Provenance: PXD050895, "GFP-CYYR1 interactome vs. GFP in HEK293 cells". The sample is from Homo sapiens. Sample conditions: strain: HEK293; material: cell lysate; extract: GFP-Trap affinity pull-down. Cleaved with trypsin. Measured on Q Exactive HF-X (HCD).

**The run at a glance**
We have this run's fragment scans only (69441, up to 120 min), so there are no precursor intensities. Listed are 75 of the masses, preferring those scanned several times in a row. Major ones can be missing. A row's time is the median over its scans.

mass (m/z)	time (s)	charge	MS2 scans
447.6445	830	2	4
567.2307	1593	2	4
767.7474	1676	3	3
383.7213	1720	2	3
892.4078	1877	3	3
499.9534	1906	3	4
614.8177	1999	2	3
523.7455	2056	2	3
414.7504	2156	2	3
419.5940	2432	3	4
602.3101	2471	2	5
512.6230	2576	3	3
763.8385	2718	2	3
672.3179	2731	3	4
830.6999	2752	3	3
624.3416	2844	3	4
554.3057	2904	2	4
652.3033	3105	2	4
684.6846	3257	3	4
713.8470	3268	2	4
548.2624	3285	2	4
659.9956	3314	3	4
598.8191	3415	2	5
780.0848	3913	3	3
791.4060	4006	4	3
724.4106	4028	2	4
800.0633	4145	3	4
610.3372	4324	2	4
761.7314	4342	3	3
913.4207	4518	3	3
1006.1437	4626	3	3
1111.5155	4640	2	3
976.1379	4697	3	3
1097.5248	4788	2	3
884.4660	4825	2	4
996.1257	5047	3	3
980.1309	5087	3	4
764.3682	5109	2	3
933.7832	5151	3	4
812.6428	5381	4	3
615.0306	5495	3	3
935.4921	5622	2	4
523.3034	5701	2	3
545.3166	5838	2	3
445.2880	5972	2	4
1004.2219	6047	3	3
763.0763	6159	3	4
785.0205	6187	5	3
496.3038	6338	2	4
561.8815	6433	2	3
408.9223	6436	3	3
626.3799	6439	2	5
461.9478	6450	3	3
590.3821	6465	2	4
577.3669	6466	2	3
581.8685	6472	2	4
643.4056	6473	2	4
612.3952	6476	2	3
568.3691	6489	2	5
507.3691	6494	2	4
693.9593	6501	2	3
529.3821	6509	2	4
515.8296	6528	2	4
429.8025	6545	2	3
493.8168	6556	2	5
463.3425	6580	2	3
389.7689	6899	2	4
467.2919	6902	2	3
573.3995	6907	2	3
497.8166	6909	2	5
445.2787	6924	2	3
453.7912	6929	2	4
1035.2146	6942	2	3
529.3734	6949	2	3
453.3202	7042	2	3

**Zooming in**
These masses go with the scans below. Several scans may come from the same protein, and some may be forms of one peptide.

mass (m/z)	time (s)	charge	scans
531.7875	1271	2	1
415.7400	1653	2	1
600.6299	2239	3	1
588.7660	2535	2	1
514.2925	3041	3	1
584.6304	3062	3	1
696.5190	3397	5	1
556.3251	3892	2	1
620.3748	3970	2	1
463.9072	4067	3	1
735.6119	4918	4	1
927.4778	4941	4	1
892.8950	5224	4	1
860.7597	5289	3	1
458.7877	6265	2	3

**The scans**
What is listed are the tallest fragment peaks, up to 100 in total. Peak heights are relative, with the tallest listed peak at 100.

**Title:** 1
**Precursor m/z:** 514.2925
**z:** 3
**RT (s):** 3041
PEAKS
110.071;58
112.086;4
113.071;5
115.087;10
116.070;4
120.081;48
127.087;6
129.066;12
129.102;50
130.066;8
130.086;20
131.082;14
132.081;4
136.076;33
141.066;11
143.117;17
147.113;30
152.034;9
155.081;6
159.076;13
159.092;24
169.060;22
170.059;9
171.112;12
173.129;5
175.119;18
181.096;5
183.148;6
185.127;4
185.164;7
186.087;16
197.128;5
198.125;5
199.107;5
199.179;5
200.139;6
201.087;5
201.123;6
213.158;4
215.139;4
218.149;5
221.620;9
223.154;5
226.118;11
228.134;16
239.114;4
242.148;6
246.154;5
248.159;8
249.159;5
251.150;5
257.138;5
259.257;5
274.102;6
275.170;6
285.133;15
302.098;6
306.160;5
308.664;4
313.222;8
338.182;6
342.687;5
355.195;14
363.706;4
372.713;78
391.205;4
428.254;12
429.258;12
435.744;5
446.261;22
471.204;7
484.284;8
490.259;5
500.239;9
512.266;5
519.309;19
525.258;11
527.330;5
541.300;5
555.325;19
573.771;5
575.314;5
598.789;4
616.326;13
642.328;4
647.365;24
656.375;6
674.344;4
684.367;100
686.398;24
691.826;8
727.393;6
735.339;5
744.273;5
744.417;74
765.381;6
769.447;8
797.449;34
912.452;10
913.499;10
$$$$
Ion assignments: 147.113 y1, 519.309 y4, 647.365 y5, 744.417 y6, 372.713 y6 2+, 429.258 y7 2+, 484.284 b4, 555.325 b5, 684.367 b6, 342.687 b6 2+, 797.449 b7, 129.102 y1-H2O, 130.086 y1-NH3, 200.139 y3-NH3 2+, 727.393 y6-NH3, 527.330 a5, 656.375 a6, 112.086 immonium R-NH3
Best candidate: DRVLAELPQCLRK 99%

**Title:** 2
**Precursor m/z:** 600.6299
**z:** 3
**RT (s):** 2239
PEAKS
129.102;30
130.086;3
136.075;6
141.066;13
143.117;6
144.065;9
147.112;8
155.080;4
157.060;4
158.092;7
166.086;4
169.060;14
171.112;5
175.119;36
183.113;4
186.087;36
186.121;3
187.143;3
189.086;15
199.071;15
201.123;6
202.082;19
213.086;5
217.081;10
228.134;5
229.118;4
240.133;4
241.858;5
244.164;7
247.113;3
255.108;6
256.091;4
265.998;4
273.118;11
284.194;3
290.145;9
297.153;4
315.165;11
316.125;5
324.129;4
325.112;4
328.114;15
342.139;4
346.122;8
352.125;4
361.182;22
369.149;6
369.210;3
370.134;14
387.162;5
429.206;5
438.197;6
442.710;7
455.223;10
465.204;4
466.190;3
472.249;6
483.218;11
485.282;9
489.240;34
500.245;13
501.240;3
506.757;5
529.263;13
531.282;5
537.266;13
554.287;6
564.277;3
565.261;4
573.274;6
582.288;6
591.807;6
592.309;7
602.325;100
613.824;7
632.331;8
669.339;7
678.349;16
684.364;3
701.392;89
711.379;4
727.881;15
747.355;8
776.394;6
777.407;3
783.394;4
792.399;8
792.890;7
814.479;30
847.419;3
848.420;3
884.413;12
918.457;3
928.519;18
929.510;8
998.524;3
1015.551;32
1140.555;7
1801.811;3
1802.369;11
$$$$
Ion assignments: 175.119 y1, 290.145 y2, 531.282 y5, 632.331 y6, 747.355 y7, 884.413 y8, 442.710 y8 2+, 506.757 y9 2+, 613.824 y11 2+, 678.349 y12 2+, 727.881 y13 2+, 792.399 y14 2+, 217.081 b2, 346.122 b3, 158.092 y1-NH3, 273.118 y2-NH3, 554.287 y10-H2O 2+, 669.339 y12-H2O 2+, 783.394 y14-H2O 2+, 199.071 b2-H2O, 328.114 b3-H2O, 189.086 a2
Best candidate: DTEVETLKHDTAAVDR 99%
Probable second peptide in the scan: ANSNLVLQADR, charge 2, m/z 600.82; its peaks: 186.087 b2, 361.182 y3, 387.162 b4, 489.240 y4, 500.245 b5, 602.325 y5, 701.392 y6, 928.519 y8, 1015.551 y9

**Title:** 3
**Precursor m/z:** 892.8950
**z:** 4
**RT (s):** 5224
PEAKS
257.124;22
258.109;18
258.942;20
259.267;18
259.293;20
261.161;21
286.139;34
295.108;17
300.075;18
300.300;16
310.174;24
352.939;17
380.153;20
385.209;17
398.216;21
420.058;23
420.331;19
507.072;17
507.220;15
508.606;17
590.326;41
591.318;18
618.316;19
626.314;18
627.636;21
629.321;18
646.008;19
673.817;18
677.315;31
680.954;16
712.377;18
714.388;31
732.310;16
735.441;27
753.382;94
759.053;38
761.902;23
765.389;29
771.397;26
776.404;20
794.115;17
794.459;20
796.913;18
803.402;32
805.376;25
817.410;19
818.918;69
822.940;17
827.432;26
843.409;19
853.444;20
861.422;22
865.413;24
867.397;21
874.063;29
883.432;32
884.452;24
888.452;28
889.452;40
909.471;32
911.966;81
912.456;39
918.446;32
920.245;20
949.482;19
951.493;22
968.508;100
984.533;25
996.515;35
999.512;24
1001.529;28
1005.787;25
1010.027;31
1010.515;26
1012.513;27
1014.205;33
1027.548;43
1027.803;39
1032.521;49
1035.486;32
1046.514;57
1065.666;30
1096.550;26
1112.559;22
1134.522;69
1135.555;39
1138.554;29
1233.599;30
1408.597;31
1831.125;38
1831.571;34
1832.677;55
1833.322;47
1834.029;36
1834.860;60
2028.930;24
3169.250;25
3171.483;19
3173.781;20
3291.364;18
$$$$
Ion assignments: -
Best candidate: unidentified

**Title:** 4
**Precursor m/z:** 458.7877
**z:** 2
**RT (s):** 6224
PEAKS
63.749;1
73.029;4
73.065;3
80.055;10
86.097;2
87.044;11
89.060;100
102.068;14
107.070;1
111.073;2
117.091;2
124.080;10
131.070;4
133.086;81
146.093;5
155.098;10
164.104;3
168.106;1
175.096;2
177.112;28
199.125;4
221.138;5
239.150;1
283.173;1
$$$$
Ion assignments: -
Best candidate: no peptide assigned

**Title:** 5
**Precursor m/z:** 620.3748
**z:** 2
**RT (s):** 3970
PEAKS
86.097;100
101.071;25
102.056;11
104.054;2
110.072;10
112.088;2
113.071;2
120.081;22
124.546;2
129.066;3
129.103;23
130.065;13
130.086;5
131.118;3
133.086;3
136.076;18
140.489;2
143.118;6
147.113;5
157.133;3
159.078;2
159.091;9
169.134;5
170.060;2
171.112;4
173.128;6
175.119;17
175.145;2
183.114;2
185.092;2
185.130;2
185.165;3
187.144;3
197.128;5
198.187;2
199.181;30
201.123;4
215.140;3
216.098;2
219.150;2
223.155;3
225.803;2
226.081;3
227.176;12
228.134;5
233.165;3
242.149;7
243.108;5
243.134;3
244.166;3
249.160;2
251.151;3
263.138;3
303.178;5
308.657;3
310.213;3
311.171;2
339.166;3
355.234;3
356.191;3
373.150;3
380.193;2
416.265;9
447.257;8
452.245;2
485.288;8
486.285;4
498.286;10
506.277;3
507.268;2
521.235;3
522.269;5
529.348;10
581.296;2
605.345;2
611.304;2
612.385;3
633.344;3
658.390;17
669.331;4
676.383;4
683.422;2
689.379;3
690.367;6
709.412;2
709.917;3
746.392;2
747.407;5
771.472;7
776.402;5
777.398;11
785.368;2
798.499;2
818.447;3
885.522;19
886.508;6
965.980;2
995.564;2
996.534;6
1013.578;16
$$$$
Ion assignments: 175.119 y1, 303.178 y2, 416.265 y3, 529.348 y4, 658.390 y5, 771.472 y6, 885.522 y7, 1013.578 y8, 227.176 b2, 355.234 b3, 995.564 y8-H2O, 498.286 y8-H2O 2+, 452.245 b4-NH3, 199.181 a2, 215.140 LE-CO internal, 228.134 NL internal, 242.149 LQ internal, 243.108 QN internal, 243.134 LE internal, 356.191 LQN internal, 86.097 immonium L/I, 101.071 immonium Q, 102.056 immonium E, 112.088 immonium R-NH3
Best candidate: LLQNLEILQR 99%

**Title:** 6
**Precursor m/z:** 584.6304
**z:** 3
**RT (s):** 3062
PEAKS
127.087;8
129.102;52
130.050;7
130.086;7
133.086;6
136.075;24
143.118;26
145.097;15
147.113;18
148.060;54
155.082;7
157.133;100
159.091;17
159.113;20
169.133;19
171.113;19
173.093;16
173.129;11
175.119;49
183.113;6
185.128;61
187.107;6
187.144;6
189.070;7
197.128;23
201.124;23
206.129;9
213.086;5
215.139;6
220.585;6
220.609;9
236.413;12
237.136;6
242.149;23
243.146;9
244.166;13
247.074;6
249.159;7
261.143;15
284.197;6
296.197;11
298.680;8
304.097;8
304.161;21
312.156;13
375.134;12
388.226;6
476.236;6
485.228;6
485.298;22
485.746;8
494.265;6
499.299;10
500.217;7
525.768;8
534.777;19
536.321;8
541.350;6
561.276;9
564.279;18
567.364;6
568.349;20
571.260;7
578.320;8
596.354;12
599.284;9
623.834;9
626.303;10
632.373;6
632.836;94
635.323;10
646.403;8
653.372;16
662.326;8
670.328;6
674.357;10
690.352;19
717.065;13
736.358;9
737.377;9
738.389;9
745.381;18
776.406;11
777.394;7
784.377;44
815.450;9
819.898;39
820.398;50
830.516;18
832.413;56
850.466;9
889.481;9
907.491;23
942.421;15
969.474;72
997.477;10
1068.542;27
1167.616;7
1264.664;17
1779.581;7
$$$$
Ion assignments: 175.119 y1, 304.161 y2, 745.381 y6, 832.413 y7, 969.474 y8, 1068.542 y9, 534.777 y9 2+, 1167.616 y10, 1264.664 y11, 632.836 y11 2+, 690.352 y12 2+, 784.377 y14 2+, 819.898 y15 2+, 185.128 b2, 242.149 b3, 476.236 y8-H2O 2+, 525.768 y9-H2O 2+, 623.834 y11-H2O 2+, 157.133 a2, 169.133 PV-CO internal, 189.070 GM internal, 197.128 PV internal, 213.086 DP internal, 237.136 VH internal, 247.074 MD internal, 296.197 PVV internal, 304.097 GMD internal, 312.156 DPV internal, 375.134 AGMD internal, 820.398 y15 2+ isotope
Best candidate: IAGMDPVVHSALQEER 99%

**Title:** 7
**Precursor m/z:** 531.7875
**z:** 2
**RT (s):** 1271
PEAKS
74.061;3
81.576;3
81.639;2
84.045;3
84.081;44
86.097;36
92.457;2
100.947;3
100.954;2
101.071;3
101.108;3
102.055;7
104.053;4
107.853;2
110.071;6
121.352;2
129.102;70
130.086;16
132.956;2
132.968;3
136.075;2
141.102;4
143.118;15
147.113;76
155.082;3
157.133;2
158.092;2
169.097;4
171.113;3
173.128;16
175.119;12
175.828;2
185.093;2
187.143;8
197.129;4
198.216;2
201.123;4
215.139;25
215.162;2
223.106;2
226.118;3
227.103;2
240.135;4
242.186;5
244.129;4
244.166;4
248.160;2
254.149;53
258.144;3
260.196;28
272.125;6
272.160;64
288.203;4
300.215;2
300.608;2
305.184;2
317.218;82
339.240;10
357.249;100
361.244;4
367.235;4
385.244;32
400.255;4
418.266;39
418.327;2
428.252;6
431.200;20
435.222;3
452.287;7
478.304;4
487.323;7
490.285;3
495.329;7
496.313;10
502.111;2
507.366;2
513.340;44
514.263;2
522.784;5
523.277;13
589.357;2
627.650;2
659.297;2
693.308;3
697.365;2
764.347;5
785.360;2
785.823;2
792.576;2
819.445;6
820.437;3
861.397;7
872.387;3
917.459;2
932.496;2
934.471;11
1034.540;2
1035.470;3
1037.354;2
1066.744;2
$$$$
Ion assignments: 147.113 y1, 260.196 y2, 361.244 y3, 490.285 y4, 589.357 y5, 819.445 y7, 934.471 y8, 244.129 b2, 129.102 y1-H2O, 130.086 y1-NH3, 242.186 y2-H2O, 226.118 b2-H2O, 227.103 b2-NH3, 785.360 b7-H2O, 101.108 a1, 522.784 prec-H2O 2+, 523.277 prec-NH3 2+, 74.061 immonium T, 84.045 immonium E-H2O, 84.081 immonium K-NH3, 86.097 immonium L/I, 102.055 immonium E
Best candidate: KDTEVETLK 99%

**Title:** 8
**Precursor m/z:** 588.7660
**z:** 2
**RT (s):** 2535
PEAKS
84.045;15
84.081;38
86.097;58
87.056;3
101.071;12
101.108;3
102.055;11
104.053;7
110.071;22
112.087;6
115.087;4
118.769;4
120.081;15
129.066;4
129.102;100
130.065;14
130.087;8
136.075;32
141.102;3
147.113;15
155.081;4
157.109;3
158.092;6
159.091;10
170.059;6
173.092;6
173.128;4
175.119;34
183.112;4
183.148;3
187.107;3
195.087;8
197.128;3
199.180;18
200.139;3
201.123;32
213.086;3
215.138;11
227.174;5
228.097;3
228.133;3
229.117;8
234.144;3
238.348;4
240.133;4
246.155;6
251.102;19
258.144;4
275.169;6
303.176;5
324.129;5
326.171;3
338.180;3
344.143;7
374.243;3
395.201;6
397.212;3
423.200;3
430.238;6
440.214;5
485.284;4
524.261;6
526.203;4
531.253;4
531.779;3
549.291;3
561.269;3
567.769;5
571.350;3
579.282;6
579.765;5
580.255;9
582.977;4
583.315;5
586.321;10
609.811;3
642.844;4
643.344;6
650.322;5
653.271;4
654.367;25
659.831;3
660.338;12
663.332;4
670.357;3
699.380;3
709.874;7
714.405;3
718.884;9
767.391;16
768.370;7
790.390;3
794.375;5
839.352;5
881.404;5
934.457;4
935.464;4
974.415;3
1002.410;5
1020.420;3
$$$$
Ion assignments: -
Best candidate: no confident match

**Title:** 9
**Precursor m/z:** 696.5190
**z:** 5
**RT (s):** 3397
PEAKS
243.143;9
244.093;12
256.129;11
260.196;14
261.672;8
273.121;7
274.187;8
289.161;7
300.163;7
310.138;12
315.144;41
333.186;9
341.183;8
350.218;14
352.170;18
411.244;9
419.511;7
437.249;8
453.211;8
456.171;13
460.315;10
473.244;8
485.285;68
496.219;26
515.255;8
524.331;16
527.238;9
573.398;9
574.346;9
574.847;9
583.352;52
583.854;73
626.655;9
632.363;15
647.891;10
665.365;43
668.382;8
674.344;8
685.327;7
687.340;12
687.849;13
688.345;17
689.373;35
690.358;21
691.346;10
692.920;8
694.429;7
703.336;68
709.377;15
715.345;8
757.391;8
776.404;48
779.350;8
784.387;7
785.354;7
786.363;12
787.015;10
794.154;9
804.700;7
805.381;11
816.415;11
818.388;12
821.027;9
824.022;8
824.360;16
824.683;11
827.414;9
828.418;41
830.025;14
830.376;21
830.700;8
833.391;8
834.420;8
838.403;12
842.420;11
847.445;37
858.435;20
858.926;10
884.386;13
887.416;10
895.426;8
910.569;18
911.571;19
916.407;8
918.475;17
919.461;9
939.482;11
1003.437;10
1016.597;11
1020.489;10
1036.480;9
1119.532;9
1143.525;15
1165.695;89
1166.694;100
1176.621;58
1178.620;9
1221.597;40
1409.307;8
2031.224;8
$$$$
Ion assignments: -
Best candidate: unidentified

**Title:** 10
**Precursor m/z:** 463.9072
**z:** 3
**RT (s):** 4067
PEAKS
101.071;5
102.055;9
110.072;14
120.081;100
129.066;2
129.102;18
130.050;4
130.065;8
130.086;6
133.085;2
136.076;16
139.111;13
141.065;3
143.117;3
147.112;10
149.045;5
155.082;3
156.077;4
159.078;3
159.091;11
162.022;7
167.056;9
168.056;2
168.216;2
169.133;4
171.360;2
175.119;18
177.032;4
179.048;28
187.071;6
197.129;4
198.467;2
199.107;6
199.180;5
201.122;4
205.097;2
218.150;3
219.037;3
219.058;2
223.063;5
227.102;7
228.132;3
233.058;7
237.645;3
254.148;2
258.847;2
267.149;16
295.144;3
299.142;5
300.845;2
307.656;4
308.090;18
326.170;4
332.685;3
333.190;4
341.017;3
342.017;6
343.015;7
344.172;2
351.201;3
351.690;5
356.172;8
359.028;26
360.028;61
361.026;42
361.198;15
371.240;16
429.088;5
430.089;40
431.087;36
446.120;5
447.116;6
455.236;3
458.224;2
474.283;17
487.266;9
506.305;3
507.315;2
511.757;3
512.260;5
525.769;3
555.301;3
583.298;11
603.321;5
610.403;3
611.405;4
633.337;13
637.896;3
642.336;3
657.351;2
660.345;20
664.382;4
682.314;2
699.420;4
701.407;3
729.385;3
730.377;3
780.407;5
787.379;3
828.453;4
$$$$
Ion assignments: 175.119 y1, 361.198 y2, 474.283 y3, 237.645 y3 2+, 603.321 y4, 660.345 y5, 356.172 b3, 455.236 b4, 512.260 b5, 583.298 b6, 787.379 b8, 344.172 y2-NH3, 642.336 y5-H2O, 555.301 a6, 228.132 VGA internal, 102.055 immonium E, 110.072 immonium H, 120.081 immonium F, 159.091 immonium W
Best candidate: AFHVGAFGELWR 99%

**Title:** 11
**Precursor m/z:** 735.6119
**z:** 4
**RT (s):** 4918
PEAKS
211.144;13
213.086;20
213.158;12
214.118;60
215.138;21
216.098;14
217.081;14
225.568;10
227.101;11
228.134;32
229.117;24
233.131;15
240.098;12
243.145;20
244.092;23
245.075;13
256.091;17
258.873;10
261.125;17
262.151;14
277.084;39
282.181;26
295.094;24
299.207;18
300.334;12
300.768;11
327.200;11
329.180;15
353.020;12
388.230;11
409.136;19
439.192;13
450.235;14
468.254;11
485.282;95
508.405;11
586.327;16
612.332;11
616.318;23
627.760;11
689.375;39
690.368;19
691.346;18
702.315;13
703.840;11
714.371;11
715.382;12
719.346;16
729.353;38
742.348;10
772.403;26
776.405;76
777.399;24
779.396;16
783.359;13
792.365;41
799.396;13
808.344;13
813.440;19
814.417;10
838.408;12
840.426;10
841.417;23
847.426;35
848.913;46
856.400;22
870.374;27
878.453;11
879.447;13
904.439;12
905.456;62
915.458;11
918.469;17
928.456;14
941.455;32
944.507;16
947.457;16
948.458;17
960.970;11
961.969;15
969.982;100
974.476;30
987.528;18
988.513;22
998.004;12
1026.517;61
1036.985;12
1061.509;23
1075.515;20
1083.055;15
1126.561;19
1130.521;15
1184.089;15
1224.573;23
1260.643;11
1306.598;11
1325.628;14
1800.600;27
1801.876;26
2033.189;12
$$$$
Ion assignments: 847.426 y8, 918.469 y9, 905.456 y17 2+, 1026.517 y19 2+, 1083.055 y20 2+, 1130.521 b10, 783.359 b14 2+, 947.457 b17 2+, 841.417 b23 3+, 729.353 y7-NH3, 870.374 b8-H2O
Best candidate: MEGDLNDLELQLGHATRQATEAQAATR 45%

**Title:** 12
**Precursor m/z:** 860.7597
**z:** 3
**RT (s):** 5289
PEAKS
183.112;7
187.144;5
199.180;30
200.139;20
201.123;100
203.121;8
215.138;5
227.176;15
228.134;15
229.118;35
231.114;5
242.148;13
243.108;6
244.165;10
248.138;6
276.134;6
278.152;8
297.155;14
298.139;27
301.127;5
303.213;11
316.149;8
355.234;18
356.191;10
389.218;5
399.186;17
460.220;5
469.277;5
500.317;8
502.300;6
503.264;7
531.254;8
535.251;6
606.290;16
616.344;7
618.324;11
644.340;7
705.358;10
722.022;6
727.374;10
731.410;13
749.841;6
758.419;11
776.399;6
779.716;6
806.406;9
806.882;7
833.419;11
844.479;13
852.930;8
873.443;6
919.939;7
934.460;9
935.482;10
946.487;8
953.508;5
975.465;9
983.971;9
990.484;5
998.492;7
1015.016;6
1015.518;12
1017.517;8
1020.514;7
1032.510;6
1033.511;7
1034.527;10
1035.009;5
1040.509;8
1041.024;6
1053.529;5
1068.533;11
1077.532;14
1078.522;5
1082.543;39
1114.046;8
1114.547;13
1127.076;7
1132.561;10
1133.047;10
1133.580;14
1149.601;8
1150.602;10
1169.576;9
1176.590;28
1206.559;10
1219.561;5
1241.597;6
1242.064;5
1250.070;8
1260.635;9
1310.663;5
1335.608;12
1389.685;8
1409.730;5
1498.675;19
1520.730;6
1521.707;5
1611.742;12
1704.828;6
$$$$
Ion assignments: 278.152 y2, 535.251 y4, 606.290 y5, 705.358 y6, 833.419 y7, 946.487 y8, 1017.517 y9, 1132.561 y10, 1260.635 y11, 1389.685 y12, 1520.730 y13, 1704.828 y15, 852.930 y15 2+, 934.460 y16 2+, 998.492 y17 2+, 1082.543 y19 2+, 1133.047 y20 2+, 1176.590 y21 2+, 229.118 b2, 316.149 b3, 1114.547 y10-H2O, 298.139 b3-H2O, 399.186 b4-H2O, 1078.522 b20-H2O 2+, 201.123 a2, 297.155 PAQ internal, 460.220 PAQY internal, 531.254 PAQYA internal, 644.340 PAQYAL internal
Best candidate: DLSTPAQYALMEKDALQVAQEMK 99%
Probable second peptide in the scan: LLQFIQNIIYEEGFDGSNPQKK, charge 3, m/z 861.11; its peaks: 227.176 b2, 355.234 b3, 500.317 y4, 502.300 b4, 873.443 y8, 1077.532 y10, 1335.608 y12, 1498.675 y13

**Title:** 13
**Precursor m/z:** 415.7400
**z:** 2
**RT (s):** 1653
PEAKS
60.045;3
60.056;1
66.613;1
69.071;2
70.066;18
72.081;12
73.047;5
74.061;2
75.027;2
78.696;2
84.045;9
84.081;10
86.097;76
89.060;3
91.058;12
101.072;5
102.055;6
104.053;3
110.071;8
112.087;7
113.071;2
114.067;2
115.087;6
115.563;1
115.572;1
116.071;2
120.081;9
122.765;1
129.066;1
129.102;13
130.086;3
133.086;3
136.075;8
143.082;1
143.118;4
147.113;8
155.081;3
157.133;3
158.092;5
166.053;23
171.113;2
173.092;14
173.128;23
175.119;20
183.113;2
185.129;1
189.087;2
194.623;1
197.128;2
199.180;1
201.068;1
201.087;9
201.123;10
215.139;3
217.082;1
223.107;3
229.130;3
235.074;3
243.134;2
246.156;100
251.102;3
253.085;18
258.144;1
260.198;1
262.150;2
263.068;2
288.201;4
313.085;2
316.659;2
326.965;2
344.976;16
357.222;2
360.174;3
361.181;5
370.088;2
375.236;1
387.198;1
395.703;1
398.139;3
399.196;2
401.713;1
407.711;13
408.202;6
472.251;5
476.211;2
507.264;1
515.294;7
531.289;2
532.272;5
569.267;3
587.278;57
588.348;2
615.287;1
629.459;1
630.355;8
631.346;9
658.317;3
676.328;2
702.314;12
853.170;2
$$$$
Ion assignments: 175.119 y1, 288.201 y2, 531.289 y4, 630.355 y5, 201.123 b2, 158.092 y1-NH3, 183.113 b2-H2O, 74.061 a1, 173.128 a2, 72.081 immonium V, 84.045 immonium E-H2O, 86.097 immonium L/I, 102.055 immonium E, 112.087 immonium R-NH3
Best candidate: TVVENIR 85%

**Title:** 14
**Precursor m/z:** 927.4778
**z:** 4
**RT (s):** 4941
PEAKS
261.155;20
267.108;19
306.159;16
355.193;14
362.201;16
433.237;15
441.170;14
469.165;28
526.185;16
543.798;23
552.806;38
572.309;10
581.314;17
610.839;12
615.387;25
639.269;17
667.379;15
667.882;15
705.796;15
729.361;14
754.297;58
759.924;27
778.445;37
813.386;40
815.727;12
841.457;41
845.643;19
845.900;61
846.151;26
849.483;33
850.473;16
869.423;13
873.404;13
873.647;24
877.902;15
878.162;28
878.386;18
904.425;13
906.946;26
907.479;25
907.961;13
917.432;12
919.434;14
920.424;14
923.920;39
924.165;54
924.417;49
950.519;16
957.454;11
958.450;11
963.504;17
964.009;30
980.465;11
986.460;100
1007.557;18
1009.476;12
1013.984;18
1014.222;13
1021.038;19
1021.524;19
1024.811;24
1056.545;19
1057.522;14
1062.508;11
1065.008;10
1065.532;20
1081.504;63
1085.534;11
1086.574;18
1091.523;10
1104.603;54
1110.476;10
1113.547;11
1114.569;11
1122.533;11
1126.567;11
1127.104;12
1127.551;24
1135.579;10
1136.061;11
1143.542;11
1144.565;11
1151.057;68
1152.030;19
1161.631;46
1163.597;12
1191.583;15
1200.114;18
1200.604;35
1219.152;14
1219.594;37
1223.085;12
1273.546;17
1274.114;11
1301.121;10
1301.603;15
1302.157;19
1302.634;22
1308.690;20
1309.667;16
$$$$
Ion assignments: 615.387 y6, 778.445 y7, 849.483 y8, 950.519 y9, 1007.557 y10, 1104.603 y11, 552.806 y11 2+, 1161.631 y12, 581.314 y12 2+, 1308.690 y13, 610.839 b11 2+, 667.379 b12 2+, 759.924 b14 2+, 841.457 b15 2+, 963.504 b17 2+, 1021.038 b18 2+, 1056.545 b19 2+, 1135.579 b21 2+, 1200.114 b22 2+, 1302.157 b24 2+, 1086.574 y11-H2O, 543.798 y11-H2O 2+, 572.309 y12-H2O 2+, 1126.567 b21-H2O 2+, 1191.583 b22-NH3 2+, 667.882 b12 2+ isotope, 964.009 b17 2+ isotope
Best candidate: KAPSRINNPELLGQYMIDAGTEFGPGTAYGNALIK 90%

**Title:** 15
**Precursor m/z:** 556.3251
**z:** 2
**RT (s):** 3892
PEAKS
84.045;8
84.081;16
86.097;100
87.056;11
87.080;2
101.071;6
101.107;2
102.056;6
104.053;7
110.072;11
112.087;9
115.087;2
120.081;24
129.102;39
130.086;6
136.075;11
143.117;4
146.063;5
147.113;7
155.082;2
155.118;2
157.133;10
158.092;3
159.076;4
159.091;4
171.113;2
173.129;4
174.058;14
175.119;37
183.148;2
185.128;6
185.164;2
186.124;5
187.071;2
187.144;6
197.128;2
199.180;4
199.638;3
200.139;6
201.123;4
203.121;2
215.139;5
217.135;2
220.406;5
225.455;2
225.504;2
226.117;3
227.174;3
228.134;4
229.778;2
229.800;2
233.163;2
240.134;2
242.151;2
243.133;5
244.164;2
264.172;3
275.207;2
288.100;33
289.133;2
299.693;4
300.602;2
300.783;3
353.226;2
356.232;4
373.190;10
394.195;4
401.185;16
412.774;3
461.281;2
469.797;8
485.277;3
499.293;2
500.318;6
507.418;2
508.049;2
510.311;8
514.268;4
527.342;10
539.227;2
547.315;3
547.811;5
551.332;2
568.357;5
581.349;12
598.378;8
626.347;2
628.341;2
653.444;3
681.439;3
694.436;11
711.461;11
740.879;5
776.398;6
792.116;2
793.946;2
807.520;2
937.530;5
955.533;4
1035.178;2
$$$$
Ion assignments: 175.119 y1, 527.342 y4, 264.172 y4 2+, 598.378 y5, 299.693 y5 2+, 711.461 y6, 356.232 y6 2+, 412.774 y7 2+, 469.797 y8 2+, 174.058 b1, 288.100 b2, 401.185 b3, 514.268 b4, 937.530 b8, 158.092 y1-NH3, 510.311 y4-NH3, 581.349 y5-NH3, 694.436 y6-NH3, 807.520 y7-NH3, 461.281 y8-NH3 2+, 146.063 a1, 373.190 a3, 547.315 prec-H2O 2+, 547.811 prec-NH3 2+, 157.133 LA-CO internal, 185.128 LA internal, 197.128 PV internal, 199.180 IL-CO internal, 200.139 NI-CO internal, 227.174 IL internal, 228.134 NI internal, 86.097 immonium L/I, 87.056 immonium N, 104.053 immonium M, 112.087 immonium R-NH3
Best candidate: [Acetyl]-MNILAPVRR 99%

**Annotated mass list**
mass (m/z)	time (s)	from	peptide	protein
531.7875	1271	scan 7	KDTEVETLK	ZWILCH
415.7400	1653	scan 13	TVVENIR	NUP107
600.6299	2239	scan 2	DTEVETLKHDTAAVDR	ZWILCH
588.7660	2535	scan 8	unlabelled	-
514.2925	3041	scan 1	DRVLAELPQCLRK	RAB34
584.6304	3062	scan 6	IAGMDPVVHSALQEER	PANK4
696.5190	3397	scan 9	unlabelled	-
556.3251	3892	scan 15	[Acetyl]-MNILAPVRR	RAB34
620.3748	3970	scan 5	LLQNLEILQR	OSBPL6
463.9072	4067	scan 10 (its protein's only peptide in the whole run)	AFHVGAFGELWR	SNAPC3 (rests on one peptide)
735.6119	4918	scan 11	MEGDLNDLELQLGHATRQATEAQAATR (only a guess)	MYH7B, if the peptide is right
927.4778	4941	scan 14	KAPSRINNPELLGQYMIDAGTEFGPGTAYGNALIK	SH3GLB1
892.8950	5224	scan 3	unlabelled	-
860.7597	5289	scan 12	DLSTPAQYALMEKDALQVAQEMK	RAB34
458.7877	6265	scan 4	unlabelled	-

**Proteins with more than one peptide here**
- Scans 1, 12 and 15: 3 peptides of Ras-related protein Rab-34 (RAB34, Q9BZG1). These scans cover residues 1-22 and 169-191 of its 259 residues.
- Scans 2 and 7: 2 peptides of Protein zwilch homolog (ZWILCH, Q9H900). These scans cover residues 318-334 of its 591 residues.